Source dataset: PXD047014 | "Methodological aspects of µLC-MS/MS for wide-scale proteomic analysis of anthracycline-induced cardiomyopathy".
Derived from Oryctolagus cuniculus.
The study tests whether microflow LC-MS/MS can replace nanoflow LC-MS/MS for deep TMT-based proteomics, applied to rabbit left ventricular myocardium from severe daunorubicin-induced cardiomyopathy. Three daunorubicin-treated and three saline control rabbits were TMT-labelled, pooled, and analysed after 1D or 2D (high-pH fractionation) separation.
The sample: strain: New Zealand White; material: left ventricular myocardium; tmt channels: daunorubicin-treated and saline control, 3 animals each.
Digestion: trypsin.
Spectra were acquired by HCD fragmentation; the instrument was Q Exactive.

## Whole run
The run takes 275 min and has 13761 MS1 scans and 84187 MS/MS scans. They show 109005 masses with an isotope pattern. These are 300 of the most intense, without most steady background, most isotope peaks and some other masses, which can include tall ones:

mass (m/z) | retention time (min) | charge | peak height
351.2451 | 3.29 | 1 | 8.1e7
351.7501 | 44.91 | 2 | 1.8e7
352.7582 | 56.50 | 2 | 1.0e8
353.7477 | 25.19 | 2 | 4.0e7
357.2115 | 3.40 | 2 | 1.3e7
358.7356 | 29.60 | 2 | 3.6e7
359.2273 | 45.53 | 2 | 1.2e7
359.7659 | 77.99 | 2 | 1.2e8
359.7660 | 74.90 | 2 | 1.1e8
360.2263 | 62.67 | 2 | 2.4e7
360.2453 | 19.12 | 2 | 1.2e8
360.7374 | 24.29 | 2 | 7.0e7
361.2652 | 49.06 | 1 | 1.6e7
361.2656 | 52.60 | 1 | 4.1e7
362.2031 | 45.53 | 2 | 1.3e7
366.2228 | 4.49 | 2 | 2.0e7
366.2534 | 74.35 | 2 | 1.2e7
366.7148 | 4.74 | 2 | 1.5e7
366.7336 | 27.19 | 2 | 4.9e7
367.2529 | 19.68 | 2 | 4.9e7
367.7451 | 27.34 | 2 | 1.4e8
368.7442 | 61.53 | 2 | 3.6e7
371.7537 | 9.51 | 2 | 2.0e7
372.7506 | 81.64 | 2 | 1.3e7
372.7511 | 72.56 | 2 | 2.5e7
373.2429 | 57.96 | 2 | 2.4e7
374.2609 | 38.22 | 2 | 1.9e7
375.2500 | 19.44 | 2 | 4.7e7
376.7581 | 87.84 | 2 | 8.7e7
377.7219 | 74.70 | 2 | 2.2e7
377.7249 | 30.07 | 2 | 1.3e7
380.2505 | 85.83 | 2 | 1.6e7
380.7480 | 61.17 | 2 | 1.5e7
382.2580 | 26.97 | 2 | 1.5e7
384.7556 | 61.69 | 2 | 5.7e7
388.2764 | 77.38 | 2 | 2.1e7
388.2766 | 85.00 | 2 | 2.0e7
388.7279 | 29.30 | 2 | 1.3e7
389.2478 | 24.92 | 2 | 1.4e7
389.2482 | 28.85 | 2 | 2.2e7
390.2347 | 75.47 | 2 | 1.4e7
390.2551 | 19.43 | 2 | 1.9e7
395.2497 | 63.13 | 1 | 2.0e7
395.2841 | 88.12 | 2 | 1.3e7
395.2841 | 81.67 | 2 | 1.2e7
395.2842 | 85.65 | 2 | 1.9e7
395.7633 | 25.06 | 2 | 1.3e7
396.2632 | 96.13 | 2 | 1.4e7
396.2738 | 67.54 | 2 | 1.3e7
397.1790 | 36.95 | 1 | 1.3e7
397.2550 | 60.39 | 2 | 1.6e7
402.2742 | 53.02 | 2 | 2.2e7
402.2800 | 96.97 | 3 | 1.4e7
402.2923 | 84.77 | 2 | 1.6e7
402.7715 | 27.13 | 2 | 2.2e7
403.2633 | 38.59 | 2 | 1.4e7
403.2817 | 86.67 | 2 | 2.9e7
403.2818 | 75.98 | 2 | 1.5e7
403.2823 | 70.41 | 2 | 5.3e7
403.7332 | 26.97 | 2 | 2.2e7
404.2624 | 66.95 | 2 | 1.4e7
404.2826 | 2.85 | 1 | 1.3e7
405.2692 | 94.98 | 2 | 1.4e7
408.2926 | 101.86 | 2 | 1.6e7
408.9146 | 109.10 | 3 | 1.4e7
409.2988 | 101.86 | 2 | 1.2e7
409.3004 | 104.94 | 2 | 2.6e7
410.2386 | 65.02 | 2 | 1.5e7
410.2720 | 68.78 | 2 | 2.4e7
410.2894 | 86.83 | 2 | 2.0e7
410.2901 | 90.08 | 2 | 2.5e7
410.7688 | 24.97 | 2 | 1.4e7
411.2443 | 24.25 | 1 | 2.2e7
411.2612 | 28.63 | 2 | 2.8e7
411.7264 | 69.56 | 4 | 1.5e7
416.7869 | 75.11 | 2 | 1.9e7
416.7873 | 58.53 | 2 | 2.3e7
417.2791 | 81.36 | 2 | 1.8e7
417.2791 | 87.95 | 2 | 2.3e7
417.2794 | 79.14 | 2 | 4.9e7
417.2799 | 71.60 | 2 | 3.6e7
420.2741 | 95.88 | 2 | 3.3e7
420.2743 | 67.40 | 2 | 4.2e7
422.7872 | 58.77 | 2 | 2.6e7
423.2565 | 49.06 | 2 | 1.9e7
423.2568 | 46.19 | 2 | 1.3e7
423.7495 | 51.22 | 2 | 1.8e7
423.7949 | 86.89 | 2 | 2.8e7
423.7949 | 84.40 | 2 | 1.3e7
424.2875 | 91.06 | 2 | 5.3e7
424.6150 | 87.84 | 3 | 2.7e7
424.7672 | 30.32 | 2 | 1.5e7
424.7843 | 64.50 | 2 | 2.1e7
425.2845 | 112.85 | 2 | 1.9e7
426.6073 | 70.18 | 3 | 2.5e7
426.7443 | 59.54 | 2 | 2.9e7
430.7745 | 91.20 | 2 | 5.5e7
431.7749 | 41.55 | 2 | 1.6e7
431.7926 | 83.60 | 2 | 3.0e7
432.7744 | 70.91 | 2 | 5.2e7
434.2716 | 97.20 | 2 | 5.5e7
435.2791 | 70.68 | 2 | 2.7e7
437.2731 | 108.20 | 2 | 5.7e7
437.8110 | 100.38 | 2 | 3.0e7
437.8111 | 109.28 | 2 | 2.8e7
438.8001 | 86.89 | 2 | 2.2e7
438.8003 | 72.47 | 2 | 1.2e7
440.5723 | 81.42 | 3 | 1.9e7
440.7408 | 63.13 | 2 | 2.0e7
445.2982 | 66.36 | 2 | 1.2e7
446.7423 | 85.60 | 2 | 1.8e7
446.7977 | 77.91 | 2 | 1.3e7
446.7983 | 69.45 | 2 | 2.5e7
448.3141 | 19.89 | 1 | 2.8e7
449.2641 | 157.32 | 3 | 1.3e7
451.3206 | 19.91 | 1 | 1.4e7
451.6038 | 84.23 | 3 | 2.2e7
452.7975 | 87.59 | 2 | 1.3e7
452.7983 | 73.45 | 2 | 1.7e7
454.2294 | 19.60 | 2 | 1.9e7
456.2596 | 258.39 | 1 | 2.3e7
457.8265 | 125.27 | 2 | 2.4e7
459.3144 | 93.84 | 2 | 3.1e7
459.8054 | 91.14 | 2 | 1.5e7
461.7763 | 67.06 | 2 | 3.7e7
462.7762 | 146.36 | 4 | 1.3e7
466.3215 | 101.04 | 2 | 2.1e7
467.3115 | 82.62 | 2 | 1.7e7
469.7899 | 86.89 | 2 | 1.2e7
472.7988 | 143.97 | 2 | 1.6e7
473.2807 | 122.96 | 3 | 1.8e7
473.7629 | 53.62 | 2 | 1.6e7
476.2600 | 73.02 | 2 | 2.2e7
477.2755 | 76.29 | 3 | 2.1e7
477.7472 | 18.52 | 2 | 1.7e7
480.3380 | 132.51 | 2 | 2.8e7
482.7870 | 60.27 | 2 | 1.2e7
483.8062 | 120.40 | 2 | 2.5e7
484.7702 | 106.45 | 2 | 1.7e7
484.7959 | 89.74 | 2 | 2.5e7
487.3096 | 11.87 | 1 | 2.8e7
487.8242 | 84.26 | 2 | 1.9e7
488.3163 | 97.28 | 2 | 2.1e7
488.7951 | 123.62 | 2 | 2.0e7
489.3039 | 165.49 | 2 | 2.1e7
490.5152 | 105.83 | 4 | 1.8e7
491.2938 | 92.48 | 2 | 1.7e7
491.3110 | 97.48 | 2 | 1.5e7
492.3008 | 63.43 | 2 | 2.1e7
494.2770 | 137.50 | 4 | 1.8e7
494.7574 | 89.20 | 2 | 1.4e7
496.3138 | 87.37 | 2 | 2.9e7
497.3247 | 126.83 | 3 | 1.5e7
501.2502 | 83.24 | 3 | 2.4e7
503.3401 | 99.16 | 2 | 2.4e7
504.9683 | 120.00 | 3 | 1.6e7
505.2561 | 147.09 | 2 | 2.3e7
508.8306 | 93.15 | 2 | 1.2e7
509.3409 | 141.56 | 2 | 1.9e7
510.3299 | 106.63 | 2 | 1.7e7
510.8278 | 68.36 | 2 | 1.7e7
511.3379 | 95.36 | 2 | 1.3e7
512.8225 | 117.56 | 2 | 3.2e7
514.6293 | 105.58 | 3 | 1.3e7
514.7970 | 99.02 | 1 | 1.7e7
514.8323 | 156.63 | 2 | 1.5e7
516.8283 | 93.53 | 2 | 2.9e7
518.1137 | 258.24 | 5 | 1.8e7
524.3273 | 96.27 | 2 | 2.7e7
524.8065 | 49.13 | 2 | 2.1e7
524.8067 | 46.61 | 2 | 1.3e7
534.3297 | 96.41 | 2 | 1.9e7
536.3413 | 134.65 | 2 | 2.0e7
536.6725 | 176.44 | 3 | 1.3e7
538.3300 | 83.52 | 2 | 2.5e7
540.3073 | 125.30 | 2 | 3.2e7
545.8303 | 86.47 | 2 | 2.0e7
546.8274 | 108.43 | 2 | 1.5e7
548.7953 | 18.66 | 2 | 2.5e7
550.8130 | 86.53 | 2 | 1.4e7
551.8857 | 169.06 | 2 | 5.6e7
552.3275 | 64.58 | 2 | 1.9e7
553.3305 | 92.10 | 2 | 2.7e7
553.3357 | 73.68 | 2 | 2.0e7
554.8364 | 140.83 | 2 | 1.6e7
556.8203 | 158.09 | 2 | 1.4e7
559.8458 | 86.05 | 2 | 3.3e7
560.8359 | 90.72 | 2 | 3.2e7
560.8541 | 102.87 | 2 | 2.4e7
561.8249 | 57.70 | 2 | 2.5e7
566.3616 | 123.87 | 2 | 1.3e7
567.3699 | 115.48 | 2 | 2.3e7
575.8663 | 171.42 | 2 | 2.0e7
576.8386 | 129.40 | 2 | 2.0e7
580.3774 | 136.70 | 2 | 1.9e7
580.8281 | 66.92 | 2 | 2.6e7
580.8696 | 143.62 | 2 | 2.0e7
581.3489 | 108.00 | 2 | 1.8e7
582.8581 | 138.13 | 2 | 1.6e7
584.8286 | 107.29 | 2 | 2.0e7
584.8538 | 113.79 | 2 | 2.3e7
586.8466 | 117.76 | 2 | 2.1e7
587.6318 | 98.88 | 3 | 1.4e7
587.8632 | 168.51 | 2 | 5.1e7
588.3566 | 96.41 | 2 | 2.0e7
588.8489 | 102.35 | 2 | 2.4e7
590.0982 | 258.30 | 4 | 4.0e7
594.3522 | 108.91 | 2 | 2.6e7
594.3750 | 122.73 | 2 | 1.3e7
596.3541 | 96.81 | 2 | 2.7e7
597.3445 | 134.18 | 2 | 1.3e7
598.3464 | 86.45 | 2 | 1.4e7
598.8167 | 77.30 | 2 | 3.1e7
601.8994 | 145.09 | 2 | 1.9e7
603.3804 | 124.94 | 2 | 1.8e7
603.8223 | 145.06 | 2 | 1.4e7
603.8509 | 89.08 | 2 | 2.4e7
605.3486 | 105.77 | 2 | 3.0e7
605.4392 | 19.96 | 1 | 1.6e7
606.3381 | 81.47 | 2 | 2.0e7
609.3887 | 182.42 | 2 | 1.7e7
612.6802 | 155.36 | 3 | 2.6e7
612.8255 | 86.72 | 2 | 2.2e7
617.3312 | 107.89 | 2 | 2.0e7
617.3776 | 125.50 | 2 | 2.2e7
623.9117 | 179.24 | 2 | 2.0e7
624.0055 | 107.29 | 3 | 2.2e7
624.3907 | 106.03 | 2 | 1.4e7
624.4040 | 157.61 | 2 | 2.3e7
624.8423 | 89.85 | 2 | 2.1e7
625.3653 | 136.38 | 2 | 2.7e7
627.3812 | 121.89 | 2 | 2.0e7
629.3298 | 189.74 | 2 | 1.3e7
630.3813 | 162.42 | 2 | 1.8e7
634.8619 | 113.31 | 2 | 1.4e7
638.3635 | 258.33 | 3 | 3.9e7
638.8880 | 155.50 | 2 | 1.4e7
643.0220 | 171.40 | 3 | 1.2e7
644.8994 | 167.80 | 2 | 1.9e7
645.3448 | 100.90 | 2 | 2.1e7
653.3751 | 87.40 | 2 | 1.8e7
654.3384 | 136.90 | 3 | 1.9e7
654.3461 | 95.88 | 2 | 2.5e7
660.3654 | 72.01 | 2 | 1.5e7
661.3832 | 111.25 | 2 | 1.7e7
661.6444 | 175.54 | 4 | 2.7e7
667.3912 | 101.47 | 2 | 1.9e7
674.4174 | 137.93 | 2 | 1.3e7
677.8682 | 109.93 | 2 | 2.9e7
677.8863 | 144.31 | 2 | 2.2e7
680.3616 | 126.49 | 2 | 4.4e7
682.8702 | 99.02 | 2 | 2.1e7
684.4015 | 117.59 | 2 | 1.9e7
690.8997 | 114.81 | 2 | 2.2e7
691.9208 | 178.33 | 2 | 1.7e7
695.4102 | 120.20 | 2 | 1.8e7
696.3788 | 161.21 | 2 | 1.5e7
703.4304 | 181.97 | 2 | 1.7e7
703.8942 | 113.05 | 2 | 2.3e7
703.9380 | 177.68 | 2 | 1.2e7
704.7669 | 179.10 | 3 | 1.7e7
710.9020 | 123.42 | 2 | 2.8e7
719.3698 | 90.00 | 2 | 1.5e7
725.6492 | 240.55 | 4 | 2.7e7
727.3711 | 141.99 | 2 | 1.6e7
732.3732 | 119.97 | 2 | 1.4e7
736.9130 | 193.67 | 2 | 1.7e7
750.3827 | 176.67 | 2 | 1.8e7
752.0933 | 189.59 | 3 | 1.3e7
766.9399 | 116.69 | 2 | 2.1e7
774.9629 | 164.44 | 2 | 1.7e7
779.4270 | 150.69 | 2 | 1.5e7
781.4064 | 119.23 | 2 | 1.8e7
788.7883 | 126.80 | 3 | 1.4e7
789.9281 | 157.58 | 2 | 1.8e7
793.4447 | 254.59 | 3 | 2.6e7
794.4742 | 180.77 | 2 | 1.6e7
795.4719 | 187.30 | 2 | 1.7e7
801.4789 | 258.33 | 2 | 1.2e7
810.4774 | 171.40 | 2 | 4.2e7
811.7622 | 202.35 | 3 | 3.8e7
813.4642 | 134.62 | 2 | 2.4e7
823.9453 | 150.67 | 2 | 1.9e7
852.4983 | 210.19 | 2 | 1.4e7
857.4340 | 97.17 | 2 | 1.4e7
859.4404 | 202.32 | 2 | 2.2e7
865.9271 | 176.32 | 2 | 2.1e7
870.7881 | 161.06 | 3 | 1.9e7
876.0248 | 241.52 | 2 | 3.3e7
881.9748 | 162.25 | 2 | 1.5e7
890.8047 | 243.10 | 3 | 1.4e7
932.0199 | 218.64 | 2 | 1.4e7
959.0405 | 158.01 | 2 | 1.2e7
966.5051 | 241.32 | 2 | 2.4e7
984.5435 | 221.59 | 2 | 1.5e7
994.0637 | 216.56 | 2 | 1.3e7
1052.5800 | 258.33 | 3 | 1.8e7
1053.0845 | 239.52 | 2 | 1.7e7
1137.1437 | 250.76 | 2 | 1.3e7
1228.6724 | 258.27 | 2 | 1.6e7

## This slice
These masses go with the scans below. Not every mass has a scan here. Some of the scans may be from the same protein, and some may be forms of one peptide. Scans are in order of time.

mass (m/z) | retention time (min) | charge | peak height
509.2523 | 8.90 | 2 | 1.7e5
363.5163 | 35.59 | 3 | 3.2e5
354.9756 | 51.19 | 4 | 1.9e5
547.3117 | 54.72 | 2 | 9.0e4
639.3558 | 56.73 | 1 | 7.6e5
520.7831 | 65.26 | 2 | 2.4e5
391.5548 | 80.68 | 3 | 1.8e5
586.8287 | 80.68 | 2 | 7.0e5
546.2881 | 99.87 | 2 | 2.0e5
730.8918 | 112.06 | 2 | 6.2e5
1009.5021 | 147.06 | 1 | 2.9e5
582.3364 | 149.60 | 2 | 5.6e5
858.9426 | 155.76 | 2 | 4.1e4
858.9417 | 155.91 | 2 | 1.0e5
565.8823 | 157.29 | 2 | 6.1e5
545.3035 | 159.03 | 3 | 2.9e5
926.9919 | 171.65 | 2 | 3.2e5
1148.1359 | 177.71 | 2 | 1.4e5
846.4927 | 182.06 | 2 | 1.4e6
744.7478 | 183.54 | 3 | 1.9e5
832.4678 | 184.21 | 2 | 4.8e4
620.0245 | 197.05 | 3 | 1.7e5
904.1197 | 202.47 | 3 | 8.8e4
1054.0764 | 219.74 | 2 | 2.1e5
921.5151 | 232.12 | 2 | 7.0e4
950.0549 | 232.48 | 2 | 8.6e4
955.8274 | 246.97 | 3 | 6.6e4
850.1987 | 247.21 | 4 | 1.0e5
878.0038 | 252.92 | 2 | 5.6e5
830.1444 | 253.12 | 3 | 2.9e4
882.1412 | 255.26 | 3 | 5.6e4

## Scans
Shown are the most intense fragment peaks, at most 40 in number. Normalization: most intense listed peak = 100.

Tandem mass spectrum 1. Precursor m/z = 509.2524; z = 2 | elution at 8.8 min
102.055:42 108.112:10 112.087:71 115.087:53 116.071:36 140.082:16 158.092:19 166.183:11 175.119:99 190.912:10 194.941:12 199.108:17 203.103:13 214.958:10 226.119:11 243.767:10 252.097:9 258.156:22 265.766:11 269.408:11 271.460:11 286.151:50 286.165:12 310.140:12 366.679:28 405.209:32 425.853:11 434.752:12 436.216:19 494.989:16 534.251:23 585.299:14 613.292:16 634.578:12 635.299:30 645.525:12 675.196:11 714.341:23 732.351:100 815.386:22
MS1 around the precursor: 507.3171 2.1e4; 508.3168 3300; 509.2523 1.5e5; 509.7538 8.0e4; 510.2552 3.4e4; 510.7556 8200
Ion assignments:
y(1) +R	175.119
y(3) +TE	405.209
y(4) +E	534.251
y(5) +T	635.299
y(6) +P	732.351
y(6)++	366.679
b(2) +(ac)-SR	286.151
b(5) +PTE	613.292
b(6) +T	714.341
y(1)-NH3	158.092
y(7)-NH3++	436.216
a(1)	102.055
a(2)	258.156
a(5)	585.299
int PT	199.108
imm. R-NH3	112.087
Sequence: (ac)-SRPTETER [high]

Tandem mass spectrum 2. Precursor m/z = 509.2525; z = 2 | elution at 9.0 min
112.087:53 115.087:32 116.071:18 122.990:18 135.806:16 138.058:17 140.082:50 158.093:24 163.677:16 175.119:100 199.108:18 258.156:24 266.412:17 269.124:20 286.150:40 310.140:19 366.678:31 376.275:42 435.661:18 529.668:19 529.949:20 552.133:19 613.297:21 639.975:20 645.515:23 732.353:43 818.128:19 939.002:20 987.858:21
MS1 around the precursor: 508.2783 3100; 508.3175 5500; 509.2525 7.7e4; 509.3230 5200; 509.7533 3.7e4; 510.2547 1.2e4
Same precursor as scan 1 and at about the same time. The peaks in common include scan 1's b(2), b(5), y(1), y(6) and y(6)++.
Ion assignments:
y(1) +R	175.119
y(6)	732.353
y(6)++	366.678
b(2) +(ac)-SR	286.150
b(5) +PTE	613.297
y(1)-NH3	158.093
b(2)-NH3	269.124
a(2)	258.156
imm. R-NH3	112.087
Sequence: (ac)-SRPTETER [fairly high]

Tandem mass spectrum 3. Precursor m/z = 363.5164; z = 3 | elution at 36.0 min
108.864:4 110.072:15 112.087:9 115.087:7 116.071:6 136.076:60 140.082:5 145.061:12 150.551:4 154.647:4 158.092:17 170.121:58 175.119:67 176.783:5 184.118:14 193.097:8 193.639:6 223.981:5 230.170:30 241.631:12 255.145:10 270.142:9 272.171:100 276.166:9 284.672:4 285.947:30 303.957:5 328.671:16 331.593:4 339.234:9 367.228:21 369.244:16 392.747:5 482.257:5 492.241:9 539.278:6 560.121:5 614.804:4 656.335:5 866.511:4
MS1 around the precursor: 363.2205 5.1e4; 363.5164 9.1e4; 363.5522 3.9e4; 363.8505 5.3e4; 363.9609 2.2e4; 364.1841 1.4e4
Ion assignments: none
Sequence: no reliable match

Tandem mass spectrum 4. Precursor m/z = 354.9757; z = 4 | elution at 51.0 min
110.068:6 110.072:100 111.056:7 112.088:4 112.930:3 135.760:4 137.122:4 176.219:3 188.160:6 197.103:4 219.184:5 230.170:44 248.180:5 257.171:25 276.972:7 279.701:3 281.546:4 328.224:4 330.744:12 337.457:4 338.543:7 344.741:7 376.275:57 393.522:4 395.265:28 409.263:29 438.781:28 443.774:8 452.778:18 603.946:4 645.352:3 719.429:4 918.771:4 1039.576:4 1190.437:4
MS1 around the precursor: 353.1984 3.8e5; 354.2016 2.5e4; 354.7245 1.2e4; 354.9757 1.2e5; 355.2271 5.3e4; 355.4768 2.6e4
Ion assignments: none
Sequence: unknown

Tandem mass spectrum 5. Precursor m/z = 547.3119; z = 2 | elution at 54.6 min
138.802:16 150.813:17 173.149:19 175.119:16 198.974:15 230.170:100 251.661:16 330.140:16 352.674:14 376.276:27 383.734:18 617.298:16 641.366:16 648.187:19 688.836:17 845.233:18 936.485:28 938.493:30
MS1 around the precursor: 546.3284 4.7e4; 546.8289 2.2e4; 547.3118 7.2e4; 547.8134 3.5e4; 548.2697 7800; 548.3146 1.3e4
Ion assignments: none
Sequence: no reliable match

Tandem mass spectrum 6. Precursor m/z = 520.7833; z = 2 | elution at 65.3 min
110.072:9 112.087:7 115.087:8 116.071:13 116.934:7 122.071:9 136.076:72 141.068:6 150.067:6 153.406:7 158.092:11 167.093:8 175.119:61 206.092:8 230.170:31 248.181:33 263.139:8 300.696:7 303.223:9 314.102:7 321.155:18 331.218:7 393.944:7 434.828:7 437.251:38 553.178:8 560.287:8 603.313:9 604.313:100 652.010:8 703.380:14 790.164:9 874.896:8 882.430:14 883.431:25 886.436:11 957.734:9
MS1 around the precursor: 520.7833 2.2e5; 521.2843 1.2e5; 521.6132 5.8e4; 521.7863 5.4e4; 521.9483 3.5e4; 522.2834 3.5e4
Ion assignments:
y(1) +R	175.119
y(3) +VY	437.251
b(1) +(tmt)-T	331.218
b(4) +GTD	604.313
b(5) +V	703.380
y(1)-NH3	158.092
y(2)-NH3	321.155
a(1)	303.223
int VY	263.139
imm. R-NH3	112.087
imm. Y	136.076
tag ion	230.170
Sequence: (tmt)-TGTDVYR [medium]

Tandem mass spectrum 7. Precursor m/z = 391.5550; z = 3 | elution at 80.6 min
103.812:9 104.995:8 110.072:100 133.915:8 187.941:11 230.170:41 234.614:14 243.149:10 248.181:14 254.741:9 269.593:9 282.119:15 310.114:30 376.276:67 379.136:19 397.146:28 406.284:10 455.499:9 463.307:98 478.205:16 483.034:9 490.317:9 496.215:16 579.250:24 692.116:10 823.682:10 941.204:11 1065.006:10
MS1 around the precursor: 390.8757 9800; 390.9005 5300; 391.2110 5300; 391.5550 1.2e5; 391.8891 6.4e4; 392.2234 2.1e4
Ion assignments:
y(1) +K(tmt)	376.276
y(2) +S	463.307
b(3) +DGH	310.114
b(4) +S	397.146
b(5) +V	496.215
b(4)-H2O	379.136
b(5)-H2O	478.205
b(6)-H2O	579.250
a(3)	282.119
imm. H	110.072
tag ion	230.170
Sequence: DGHSVTLSK(tmt) [high]

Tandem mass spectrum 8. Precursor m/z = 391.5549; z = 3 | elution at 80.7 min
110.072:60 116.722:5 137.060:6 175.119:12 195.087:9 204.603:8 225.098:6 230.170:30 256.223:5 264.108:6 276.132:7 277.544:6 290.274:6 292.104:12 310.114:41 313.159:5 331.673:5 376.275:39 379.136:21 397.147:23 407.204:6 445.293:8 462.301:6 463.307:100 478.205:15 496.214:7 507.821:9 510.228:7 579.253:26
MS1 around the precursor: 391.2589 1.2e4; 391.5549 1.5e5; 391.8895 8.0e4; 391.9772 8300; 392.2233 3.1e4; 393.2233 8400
The same precursor as scan 7 and at about the same time. The peaks in common include scan 7's b(3), b(4), b(5), y(1) and y(2).
Ion assignments:
y(1) +K(tmt)	376.275
y(2) +S	463.307
b(3) +DGH	310.114
b(4) +S	397.147
b(5) +V	496.214
y(2)-H2O	445.293
b(3)-H2O	292.104
b(4)-H2O	379.136
b(5)-H2O	478.205
b(6)-H2O	579.253
int GH	195.087
int HS	225.098
imm. H	110.072
tag ion	230.170
Sequence: DGHSVTLSK(tmt) [high]

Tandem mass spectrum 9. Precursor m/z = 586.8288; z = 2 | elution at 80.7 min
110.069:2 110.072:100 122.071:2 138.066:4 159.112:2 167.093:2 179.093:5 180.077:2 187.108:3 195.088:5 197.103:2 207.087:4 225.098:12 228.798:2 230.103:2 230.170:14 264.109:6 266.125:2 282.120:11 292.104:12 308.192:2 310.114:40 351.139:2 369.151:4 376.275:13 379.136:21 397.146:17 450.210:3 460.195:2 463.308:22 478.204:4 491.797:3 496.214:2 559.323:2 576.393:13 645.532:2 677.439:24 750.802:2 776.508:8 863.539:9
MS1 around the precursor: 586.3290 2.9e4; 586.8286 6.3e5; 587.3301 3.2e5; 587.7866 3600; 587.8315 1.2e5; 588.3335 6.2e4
The same neutral mass as scan 7, in a different charge state and at about the same time. Recurring here: that scan's b(3), b(4), b(5), y(1) and y(2).
Ion assignments:
y(1) +K(tmt)	376.275
y(2) +S	463.308
y(3) +L	576.393
y(4) +T	677.439
y(5) +V	776.508
y(6) +S	863.539
b(3) +DGH	310.114
b(4) +S	397.146
b(5) +V	496.214
y(7)-H2O++	491.797
b(3)-H2O	292.104
b(4)-H2O	379.136
b(5)-H2O	478.204
a(3)	282.120
a(4)	369.151
int SV-CO	159.112
int GH-CO	167.093
int SV	187.108
int GH	195.088
int HS-CO	197.103
int HS-H2O	207.087
int HS	225.098
imm. H	110.072
tag ion	230.170
Sequence: DGHSVTLSK(tmt) [high]

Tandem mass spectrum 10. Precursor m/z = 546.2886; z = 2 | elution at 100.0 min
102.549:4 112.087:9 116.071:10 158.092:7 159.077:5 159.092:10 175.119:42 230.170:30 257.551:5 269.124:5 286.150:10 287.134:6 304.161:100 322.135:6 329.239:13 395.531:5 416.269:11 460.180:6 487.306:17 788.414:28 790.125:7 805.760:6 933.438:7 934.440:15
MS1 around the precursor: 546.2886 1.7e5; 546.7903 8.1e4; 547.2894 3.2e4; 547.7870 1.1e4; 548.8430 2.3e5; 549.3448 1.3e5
Ion assignments: none
Sequence: none found

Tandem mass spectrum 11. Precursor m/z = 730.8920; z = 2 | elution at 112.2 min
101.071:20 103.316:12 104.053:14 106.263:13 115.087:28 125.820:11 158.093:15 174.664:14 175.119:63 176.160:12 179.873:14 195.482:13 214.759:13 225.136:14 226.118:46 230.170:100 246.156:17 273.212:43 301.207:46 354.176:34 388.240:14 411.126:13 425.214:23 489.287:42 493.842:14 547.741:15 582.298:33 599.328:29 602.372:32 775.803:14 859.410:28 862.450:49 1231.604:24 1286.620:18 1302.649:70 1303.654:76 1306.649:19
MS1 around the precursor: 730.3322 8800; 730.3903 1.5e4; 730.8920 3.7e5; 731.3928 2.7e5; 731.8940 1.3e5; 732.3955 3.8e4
Ion assignments:
y(1) +R	175.119
y(2) +A	246.156
y(5) +PQQ	599.328
y(7) +EM	859.410
b(1) +(tmt)-A	301.207
b(2) +S	388.240
b(3) +T	489.287
b(4) +I	602.372
b(6) +EM	862.450
y(1)-NH3	158.093
y(5)-NH3	582.298
a(1)	273.212
int PQ	226.118
int PQQ	354.176
int PQQA	425.214
imm. Q	101.071
imm. M	104.053
tag ion	230.170
Sequence: (tmt)-ASTIEMPQQAR [high]

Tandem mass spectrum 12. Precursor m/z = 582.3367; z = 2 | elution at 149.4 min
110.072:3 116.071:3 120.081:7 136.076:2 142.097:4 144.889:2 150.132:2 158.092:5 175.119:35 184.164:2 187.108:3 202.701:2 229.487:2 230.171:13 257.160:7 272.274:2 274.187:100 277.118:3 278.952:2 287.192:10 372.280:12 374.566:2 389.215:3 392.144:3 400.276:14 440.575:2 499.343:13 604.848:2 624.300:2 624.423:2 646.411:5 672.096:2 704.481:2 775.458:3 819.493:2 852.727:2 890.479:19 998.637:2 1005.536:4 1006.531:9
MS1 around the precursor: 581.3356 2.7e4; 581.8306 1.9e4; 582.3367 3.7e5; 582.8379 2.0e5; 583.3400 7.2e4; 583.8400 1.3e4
Ion assignments:
y(1) +R	175.119
y(2) +V	274.187
y(3) +D	389.215
b(1) +(tmt)-G	287.192
b(2) +I	400.276
b(3) +V	499.343
b(4) +F	646.411
b(5) +E	775.458
b(6) +D	890.479
y(1)-NH3	158.092
y(2)-NH3	257.160
a(2)	372.280
int FE	277.118
int FED	392.144
imm. F	120.081
tag ion	230.171
Sequence: (tmt)-GIVFEDVR [high]

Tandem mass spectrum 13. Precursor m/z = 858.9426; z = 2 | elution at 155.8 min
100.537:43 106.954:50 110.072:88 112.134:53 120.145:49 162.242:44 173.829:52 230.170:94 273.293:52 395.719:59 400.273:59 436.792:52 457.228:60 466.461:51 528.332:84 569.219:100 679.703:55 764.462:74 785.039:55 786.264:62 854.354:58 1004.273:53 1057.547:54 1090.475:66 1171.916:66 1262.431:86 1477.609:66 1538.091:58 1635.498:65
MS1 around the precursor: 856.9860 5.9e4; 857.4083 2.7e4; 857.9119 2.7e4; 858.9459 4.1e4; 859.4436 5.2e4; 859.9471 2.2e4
Ion assignments:
y(5)	569.219
y(8) +VAD	854.354
y(10) +HV	1090.475
b(2) +(tmt)-GL	400.273
b(3) +Q	528.332
b(5) +VH	764.462
imm. H	110.072
tag ion	230.170
Sequence: (tmt)-GLQVHVVADAC(mmts)SSR [fairly high]

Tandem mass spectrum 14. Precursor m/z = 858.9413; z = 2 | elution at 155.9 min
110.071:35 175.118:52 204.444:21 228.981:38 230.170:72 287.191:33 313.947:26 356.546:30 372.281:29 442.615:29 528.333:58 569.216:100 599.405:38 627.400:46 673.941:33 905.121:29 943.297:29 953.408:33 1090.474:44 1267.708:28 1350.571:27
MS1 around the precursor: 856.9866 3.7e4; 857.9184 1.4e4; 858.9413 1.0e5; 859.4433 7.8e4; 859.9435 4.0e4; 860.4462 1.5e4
The same precursor as scan 13 and at about the same time. Shared peaks include that scan's b(3), y(5) and y(10).
Ion assignments:
y(1) +R	175.118
y(5)	569.216
y(9)	953.408
y(10) +H	1090.474
b(1) +(tmt)-G	287.191
b(3) +LQ	528.333
b(4) +V	627.400
a(2)	372.281
a(4)	599.405
imm. H	110.071
tag ion	230.170
Sequence: (tmt)-GLQVHVVADAC(mmts)SSR [fairly high]

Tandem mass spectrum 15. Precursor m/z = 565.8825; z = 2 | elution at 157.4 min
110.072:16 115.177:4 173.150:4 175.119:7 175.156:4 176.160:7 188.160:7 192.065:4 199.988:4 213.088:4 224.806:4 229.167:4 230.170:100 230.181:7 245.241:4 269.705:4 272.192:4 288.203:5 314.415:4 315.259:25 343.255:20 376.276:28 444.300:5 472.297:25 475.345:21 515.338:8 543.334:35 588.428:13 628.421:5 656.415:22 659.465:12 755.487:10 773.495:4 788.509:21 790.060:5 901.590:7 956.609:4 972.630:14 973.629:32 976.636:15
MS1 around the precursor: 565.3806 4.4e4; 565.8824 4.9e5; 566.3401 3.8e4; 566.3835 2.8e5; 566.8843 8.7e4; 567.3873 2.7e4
Ion assignments: none
Sequence: not identified

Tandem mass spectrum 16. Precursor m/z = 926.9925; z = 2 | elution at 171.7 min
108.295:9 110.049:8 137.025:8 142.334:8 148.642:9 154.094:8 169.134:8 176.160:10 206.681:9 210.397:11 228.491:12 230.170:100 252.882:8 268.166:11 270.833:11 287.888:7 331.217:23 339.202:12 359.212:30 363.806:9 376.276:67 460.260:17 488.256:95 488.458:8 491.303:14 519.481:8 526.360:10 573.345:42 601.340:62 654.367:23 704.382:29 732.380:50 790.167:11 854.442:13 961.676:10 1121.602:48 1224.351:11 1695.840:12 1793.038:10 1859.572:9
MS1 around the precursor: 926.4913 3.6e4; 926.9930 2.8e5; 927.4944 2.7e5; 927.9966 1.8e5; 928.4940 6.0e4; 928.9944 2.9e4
Ion assignments:
y(1) +K(tmt)	376.276
y(2) +D	491.303
y(3) +Y	654.367
y(5) +AE	854.442
y(8) +PVA	1121.602
b(1) +(tmt)-E	359.212
b(2) +E	488.256
b(3) +I	601.340
b(4) +M	732.380
a(1)	331.217
a(2)	460.260
a(3)	573.345
a(4)	704.382
int PVA	268.166
int PVAA	339.202
tag ion	230.170
Sequence: (tmt)-EEIMPVAAEYDK(tmt) [high]

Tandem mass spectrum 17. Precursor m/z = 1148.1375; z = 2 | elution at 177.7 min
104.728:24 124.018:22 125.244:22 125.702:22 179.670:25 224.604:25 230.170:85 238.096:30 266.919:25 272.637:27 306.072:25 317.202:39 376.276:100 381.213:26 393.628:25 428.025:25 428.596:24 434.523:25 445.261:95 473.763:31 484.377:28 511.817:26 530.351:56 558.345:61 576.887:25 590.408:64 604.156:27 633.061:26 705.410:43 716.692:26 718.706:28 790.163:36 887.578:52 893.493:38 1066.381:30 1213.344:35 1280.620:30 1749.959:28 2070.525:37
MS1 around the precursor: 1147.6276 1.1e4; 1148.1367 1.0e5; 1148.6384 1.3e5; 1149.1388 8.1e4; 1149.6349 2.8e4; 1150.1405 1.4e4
Ion assignments:
y(1) +K(tmt)	376.276
y(3) +TI	590.408
y(6) +PTV	887.578
b(1) +(tmt)-S	317.202
b(2) +Q	445.261
b(3) +I	558.345
b(4) +F	705.410
b(6) +ST	893.493
a(3)	530.351
tag ion	230.170
Sequence: (tmt)-SQIFSTASDNQPTVTIK(tmt) [high]

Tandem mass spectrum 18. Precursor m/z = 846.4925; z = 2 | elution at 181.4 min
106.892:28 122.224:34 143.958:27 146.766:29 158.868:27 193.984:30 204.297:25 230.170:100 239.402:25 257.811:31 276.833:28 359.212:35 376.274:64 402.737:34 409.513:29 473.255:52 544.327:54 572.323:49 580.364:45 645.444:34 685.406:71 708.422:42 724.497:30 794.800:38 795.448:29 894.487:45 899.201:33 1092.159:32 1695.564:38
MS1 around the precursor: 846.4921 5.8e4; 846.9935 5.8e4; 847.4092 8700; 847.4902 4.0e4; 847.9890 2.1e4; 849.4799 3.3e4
Ion assignments:
y(1) +K(tmt)	376.274
y(3) +GF	580.364
y(5) +GA	708.422
y(7) +GE	894.487
b(1) +(tmt)-E	359.212
b(2) +N	473.255
b(3) +V	572.323
b(4) +L	685.406
a(3)	544.327
tag ion	230.170
Sequence: (tmt)-ENVLLGEGAGFK(tmt) [high]

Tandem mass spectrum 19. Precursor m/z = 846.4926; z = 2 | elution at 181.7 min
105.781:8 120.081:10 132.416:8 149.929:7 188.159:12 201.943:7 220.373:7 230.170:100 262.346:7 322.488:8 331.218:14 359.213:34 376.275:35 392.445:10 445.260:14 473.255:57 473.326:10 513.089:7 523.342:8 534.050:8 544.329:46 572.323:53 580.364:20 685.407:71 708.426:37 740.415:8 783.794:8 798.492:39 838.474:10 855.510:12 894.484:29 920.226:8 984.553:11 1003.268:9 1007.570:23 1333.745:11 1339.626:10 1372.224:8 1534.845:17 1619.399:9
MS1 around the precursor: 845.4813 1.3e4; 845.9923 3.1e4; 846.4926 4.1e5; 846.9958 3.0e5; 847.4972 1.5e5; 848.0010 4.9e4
The same precursor as scan 18 and at about the same time. The peaks in common include scan 18's b(1), b(2), b(3), b(4), y(1), y(3), y(5) and y(7).
Ion assignments:
y(1) +K(tmt)	376.275
y(2) +F	523.342
y(3) +G	580.364
y(5) +GA	708.426
y(7) +GE	894.484
y(8) +L	1007.570
b(1) +(tmt)-E	359.213
b(2) +N	473.255
b(3) +V	572.323
b(4) +L	685.407
b(5) +L	798.492
b(6) +G	855.510
b(7) +E	984.553
a(1)	331.218
a(2)	445.260
a(3)	544.329
imm. F	120.081
tag ion	230.170
Sequence: (tmt)-ENVLLGEGAGFK(tmt) [high]

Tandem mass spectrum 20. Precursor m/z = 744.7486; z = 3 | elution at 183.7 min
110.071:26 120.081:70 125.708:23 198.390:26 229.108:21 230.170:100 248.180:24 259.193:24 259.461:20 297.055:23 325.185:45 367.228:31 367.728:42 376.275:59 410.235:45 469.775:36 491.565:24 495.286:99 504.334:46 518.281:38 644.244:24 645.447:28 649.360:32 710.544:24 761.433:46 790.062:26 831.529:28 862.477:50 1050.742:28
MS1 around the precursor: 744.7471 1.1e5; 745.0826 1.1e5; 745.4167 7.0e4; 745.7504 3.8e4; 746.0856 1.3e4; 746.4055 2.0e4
Ion assignments:
y(1) +K(tmt)	376.275
y(2) +Q	504.334
y(4) +EQ	761.433
y(5) +T	862.477
b(1) +(tmt)-H	367.228
b(2) +Q	495.286
b(4) +PG	649.360
b(4)++	325.185
b(6)++ +LG	410.235
b(8)-H2O++	518.281
imm. H	110.071
imm. F	120.081
tag ion	230.170
Sequence: (tmt)-HQPGLGFSFGLTEQQK(tmt) [high]

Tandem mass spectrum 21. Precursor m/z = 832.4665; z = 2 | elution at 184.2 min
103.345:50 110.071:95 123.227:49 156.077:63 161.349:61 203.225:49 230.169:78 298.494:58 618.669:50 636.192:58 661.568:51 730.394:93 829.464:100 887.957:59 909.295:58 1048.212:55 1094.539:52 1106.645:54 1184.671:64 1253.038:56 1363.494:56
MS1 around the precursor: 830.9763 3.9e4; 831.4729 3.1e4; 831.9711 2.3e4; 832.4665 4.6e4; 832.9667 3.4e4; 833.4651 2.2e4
Ion assignments:
y(1) +H	156.077
b(5)	730.394
b(6) +V	829.464
imm. H	110.071
tag ion	230.169
Sequence: (tmt)-VDSAQVPLILDQH [fairly high]

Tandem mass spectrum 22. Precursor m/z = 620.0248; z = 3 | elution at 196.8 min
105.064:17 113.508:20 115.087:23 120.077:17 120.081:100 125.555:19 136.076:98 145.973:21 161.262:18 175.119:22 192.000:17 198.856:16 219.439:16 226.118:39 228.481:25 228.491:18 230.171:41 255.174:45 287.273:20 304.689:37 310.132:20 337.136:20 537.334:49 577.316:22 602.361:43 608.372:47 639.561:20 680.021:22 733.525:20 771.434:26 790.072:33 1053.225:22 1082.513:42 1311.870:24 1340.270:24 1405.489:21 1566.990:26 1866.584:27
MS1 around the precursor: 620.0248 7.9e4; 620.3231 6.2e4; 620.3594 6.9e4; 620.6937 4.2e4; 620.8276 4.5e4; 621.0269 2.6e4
Ion assignments:
y(1) +R	175.119
y(6)	602.361
b(3) +(tmt)-HGI	537.334
b(4) +A	608.372
b(4)++	304.689
b(5) +Y	771.434
imm. F	120.081
imm. Y	136.076
tag ion	230.171
Sequence: (tmt)-HGIAYFPQIVSVAAR [fairly high]

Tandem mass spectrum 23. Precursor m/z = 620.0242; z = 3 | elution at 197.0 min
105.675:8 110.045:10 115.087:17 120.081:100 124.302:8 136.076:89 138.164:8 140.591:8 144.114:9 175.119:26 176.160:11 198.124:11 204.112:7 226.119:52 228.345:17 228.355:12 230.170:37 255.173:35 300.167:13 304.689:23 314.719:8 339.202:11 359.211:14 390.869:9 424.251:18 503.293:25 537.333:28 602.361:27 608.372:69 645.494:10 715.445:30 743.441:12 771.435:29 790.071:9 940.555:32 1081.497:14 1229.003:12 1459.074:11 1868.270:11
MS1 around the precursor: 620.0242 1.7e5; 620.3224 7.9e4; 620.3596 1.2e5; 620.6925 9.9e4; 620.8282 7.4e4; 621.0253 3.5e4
The same precursor as scan 22 and at about the same time. Shared peaks include that scan's b(3), b(4), b(4)++, b(5), y(1) and y(6).
Ion assignments:
y(1) +R	175.119
y(5)	503.293
y(6) +V	602.361
y(7) +I	715.445
y(9) +PQ	940.555
b(2) +(tmt)-HG	424.251
b(3) +I	537.333
b(4) +A	608.372
b(4)++	304.689
b(5) +Y	771.435
y(3)-NH3	300.167
a(5)	743.441
int PQ-CO	198.124
int PQ	226.119
int PQI	339.202
imm. F	120.081
imm. Y	136.076
tag ion	230.170
Sequence: (tmt)-HGIAYFPQIVSVAAR [high]

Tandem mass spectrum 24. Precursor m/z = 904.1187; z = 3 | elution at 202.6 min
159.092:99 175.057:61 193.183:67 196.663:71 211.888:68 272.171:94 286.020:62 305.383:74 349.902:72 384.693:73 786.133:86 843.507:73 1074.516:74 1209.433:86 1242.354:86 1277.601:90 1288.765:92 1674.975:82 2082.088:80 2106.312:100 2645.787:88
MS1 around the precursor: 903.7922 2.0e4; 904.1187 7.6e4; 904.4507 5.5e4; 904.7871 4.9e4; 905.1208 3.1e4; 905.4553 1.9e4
Ion assignments: none
Sequence: none found

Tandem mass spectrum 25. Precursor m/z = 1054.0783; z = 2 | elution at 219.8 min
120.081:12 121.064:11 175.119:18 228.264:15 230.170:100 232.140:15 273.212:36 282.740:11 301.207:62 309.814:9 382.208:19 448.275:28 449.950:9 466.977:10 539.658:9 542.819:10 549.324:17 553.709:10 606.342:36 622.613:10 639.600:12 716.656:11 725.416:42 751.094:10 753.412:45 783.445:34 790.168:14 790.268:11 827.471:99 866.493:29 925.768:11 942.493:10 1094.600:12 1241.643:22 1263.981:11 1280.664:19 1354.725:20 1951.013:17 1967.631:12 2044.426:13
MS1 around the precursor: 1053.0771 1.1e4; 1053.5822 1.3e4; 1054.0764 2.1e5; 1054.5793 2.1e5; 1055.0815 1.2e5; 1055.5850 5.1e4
Ion assignments:
y(1) +R	175.119
y(2) +G	232.140
y(8)	827.471
y(9) +D	942.493
y(12) +VEA	1241.643
y(13) +I	1354.725
b(1) +(tmt)-A	301.207
b(2) +F	448.275
b(3) +T	549.324
b(4) +G	606.342
b(5) +F	753.412
b(6) +I	866.493
b(8) +VE	1094.600
b(10) +AD	1280.664
a(1)	273.212
a(5)	725.416
int PGVQ	382.208
imm. F	120.081
tag ion	230.170
Sequence: (tmt)-AFTGFIVEADTPGVQIGR [high]

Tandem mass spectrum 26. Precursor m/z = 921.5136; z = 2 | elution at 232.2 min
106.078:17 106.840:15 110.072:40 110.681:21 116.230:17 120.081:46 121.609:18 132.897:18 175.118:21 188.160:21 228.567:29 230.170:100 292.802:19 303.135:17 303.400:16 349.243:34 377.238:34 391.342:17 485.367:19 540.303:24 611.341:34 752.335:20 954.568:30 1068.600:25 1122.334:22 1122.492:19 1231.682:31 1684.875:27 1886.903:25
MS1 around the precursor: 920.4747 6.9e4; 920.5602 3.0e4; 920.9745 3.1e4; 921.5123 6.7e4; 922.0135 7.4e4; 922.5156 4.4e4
Ion assignments:
y(1) +R	175.118
y(10)	954.568
y(11) +N	1068.600
y(12) +Y	1231.682
b(1) +(tmt)-F	377.238
b(2) +Y	540.303
b(3) +A	611.341
a(1)	349.243
imm. F	120.081
tag ion	230.170
Sequence: (tmt)-FYAYNPLAGGLLTGR [fairly high]

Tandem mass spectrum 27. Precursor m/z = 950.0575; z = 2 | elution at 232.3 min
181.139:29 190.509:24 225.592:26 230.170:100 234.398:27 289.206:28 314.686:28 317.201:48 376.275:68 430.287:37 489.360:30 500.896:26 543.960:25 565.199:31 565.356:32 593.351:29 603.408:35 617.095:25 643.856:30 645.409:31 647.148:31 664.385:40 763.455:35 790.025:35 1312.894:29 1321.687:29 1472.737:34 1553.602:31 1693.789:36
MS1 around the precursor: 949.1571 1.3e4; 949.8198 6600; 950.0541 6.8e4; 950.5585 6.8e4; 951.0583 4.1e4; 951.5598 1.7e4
Ion assignments:
y(1) +K(tmt)	376.275
y(2) +L	489.360
y(3) +N	603.408
b(1) +(tmt)-S	317.201
b(2) +I	430.287
b(3) +Y	593.351
b(4) +A	664.385
b(5) +V	763.455
a(1)	289.206
a(3)	565.356
tag ion	230.170
Sequence: (tmt)-SIYAVFGSEINLK(tmt) [high]

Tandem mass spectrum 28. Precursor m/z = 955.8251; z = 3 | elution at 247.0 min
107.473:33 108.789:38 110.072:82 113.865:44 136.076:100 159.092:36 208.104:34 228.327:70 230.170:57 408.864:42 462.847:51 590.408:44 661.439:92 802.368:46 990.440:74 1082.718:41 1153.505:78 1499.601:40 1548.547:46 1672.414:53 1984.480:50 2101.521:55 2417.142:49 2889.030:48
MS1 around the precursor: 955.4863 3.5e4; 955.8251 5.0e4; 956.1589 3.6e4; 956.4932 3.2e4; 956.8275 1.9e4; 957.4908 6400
Ion assignments:
y(3) +LTK(tmt)	590.408
y(4) +A	661.439
b(5)	802.368
b(7) +MG	990.440
b(8) +Y	1153.505
imm. H	110.072
imm. Y	136.076
tag ion	230.170
Sequence: (tmt)-DNLDDMGYIVENDVIMHALTK(tmt) via the M+1 peak [fairly high]; alternatively (tmt)-DNLDDMGYIVEN(deam)DVIMHALTK(tmt) [very low]
The extra dalton could be deamidation or an isotope peak.

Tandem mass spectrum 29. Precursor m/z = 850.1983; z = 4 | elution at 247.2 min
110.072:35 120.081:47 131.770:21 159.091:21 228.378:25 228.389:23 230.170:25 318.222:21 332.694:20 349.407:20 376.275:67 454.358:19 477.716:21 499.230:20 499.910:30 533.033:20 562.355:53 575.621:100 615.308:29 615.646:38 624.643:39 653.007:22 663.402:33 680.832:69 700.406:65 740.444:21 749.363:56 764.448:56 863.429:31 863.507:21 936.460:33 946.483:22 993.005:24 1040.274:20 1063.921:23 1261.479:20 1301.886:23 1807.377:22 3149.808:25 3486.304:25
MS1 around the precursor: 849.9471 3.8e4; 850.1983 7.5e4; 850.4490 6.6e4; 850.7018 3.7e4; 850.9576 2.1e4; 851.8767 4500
Ion assignments:
y(1) +K(tmt)	376.275
y(2) +W	562.355
y(3) +T	663.402
y(4) +T	764.448
b(4)	700.406
b(9)++	680.832
b(10)++ +H	749.363
b(10)+++	499.910
b(12)+++ +LN	575.621
b(13)++ +F	936.460
b(13)+++	624.643
b(14)++ +I	993.005
imm. H	110.072
imm. F	120.081
imm. W	159.091
tag ion	230.170
Sequence: (tmt)-ILEDMREEDHLNFILFSSDVTTWK(tmt) via the M+1 peak [fairly high]

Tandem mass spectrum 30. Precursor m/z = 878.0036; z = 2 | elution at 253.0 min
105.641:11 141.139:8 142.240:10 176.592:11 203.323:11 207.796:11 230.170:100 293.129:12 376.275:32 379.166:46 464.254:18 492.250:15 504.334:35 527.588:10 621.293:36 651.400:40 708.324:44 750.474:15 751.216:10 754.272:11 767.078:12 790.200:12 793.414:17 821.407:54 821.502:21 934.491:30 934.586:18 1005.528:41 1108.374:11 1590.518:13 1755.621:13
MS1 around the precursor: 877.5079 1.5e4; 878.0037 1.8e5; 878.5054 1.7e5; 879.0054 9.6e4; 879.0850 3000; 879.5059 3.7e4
Ion assignments:
y(1) +K(tmt)	376.275
y(2) +Q	504.334
y(3) +F	651.400
y(4) +V	750.474
y(5) +A	821.502
y(6) +I	934.586
b(1) +(tmt)-C(mmts)	379.166
b(2) +I	492.250
b(3) +E	621.293
b(4) +S	708.324
b(5) +L	821.407
b(6) +I	934.491
b(7) +A	1005.528
a(2)	464.254
a(5)	793.414
tag ion	230.170
Sequence: (tmt)-C(mmts)IESLIAVFQK(tmt) [high]

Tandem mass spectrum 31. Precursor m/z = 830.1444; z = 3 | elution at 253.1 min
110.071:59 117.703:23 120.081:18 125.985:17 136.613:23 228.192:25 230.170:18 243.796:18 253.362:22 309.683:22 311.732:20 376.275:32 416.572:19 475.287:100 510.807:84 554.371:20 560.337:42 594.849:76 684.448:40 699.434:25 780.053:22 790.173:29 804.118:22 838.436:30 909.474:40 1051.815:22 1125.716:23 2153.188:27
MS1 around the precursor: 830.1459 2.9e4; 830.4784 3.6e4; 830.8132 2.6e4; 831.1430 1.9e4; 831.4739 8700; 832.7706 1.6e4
Ion assignments:
y(1) +K(tmt)	376.275
y(5)	838.436
y(6) +A	909.474
b(4)	684.448
b(6)++ +HQ	475.287
b(7)++ +A	510.807
b(8)++ +V	560.337
b(9)-H2O++	594.849
imm. H	110.071
imm. F	120.081
tag ion	230.170
Sequence: (tmt)-LLVEHQAVSFLLAEMAMK(tmt) [fairly high]

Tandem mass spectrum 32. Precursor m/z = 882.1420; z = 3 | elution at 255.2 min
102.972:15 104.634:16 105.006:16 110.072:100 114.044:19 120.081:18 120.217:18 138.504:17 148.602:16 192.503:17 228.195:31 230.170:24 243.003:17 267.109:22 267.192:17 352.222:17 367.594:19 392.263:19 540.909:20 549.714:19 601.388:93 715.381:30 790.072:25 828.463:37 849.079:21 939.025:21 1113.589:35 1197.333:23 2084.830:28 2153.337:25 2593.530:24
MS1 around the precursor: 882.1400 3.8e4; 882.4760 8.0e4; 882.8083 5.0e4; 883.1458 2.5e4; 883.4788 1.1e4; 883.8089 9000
Ion assignments:
y(3) +PQK(tmt)	601.388
b(4)	715.381
b(5) +L	828.463
b(8) +VDA	1113.589
imm. H	110.072
imm. F	120.081
tag ion	230.170
Sequence: (tmt)-ELNELVDAIEEHFFQPQK(tmt) [low]

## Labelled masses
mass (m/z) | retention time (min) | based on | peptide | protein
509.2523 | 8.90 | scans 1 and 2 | (ac)-SRPTETER | S100A10
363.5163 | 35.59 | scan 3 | not assigned | -
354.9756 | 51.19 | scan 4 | not assigned | -
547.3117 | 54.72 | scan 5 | not assigned | -
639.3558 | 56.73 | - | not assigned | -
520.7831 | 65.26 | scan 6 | (tmt)-TGTDVYR (uncertain) | CD36, if the peptide is right
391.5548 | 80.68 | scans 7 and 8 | DGHSVTLSK(tmt) | S100A10
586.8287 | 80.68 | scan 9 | DGHSVTLSK(tmt) | S100A10
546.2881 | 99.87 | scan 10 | not assigned | -
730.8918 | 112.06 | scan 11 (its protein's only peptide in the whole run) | (tmt)-ASTIEMPQQAR | PLN (rests on one peptide)
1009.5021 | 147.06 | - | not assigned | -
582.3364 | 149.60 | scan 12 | (tmt)-GIVFEDVR | ACADM
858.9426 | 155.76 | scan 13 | (tmt)-GLQVHVVADAC(mmts)SSR | Isochorismatase-like domain-containing protein (A0A5F9D2H0)
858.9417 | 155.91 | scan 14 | (tmt)-GLQVHVVADAC(mmts)SSR | Isochorismatase-like domain-containing protein (A0A5F9D2H0)
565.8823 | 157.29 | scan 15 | not assigned | -
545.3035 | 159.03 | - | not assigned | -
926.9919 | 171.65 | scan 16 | (tmt)-EEIMPVAAEYDK(tmt) | ACADM
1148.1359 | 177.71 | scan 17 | (tmt)-SQIFSTASDNQPTVTIK(tmt) | HSPA5
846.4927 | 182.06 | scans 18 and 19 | (tmt)-ENVLLGEGAGFK(tmt) | ACADM
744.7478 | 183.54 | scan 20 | (tmt)-HQPGLGFSFGLTEQQK(tmt) | ACADM
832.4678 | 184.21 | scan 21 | (tmt)-VDSAQVPLILDQH | SGCA
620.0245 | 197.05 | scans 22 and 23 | (tmt)-HGIAYFPQIVSVAAR | Isochorismatase-like domain-containing protein (A0A5F9D2H0)
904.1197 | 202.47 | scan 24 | not assigned | -
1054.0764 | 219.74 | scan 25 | (tmt)-AFTGFIVEADTPGVQIGR | ACADM
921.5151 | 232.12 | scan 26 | (tmt)-FYAYNPLAGGLLTGR | a variant or close relative of NADP-dependent oxidoreductase domain-containing protein (G1T7S1)
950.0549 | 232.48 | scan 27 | (tmt)-SIYAVFGSEINLK(tmt) | CD36
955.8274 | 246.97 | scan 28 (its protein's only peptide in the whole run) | (tmt)-DNLDDMGYIVENDVIMHALTK(tmt) via the M+1 peak | COQ6 (rests on one peptide)
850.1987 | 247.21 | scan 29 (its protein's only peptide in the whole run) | (tmt)-ILEDMREEDHLNFILFSSDVTTWK(tmt) via the M+1 peak | ITIH3 (rests on one peptide)
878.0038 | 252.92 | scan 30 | (tmt)-C(mmts)IESLIAVFQK(tmt) | S100A10
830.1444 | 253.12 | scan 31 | (tmt)-LLVEHQAVSFLLAEMAMK(tmt) | ACADM
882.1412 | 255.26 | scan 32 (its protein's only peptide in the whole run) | (tmt)-ELNELVDAIEEHFFQPQK(tmt) (uncertain) | PGM2, if the peptide is right (rests on one peptide)

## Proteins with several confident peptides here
- Scans 1, 2, 7, 8, 9 and 30: 3 peptides of Protein S100-A10 (S100A10, G1SNE8). These scans cover residues 47-65 and 70-78 of its 198 residues.
- Scans 12, 16, 18, 19, 20, 25 and 31: 6 peptides of Medium-chain specific acyl-CoA dehydrogenase, mitochondrial (ACADM, A0A5F9DNQ0). These scans cover residues 31-46, 58-69, 251-268, 282-289, 293-304 and 345-362 of its 454 residues.
- Scans 13, 14, 22 and 23: 2 peptides of Isochorismatase-like domain-containing protein (A0A5F9D2H0). These scans cover residues 29-43 and 342-355 of its 450 residues.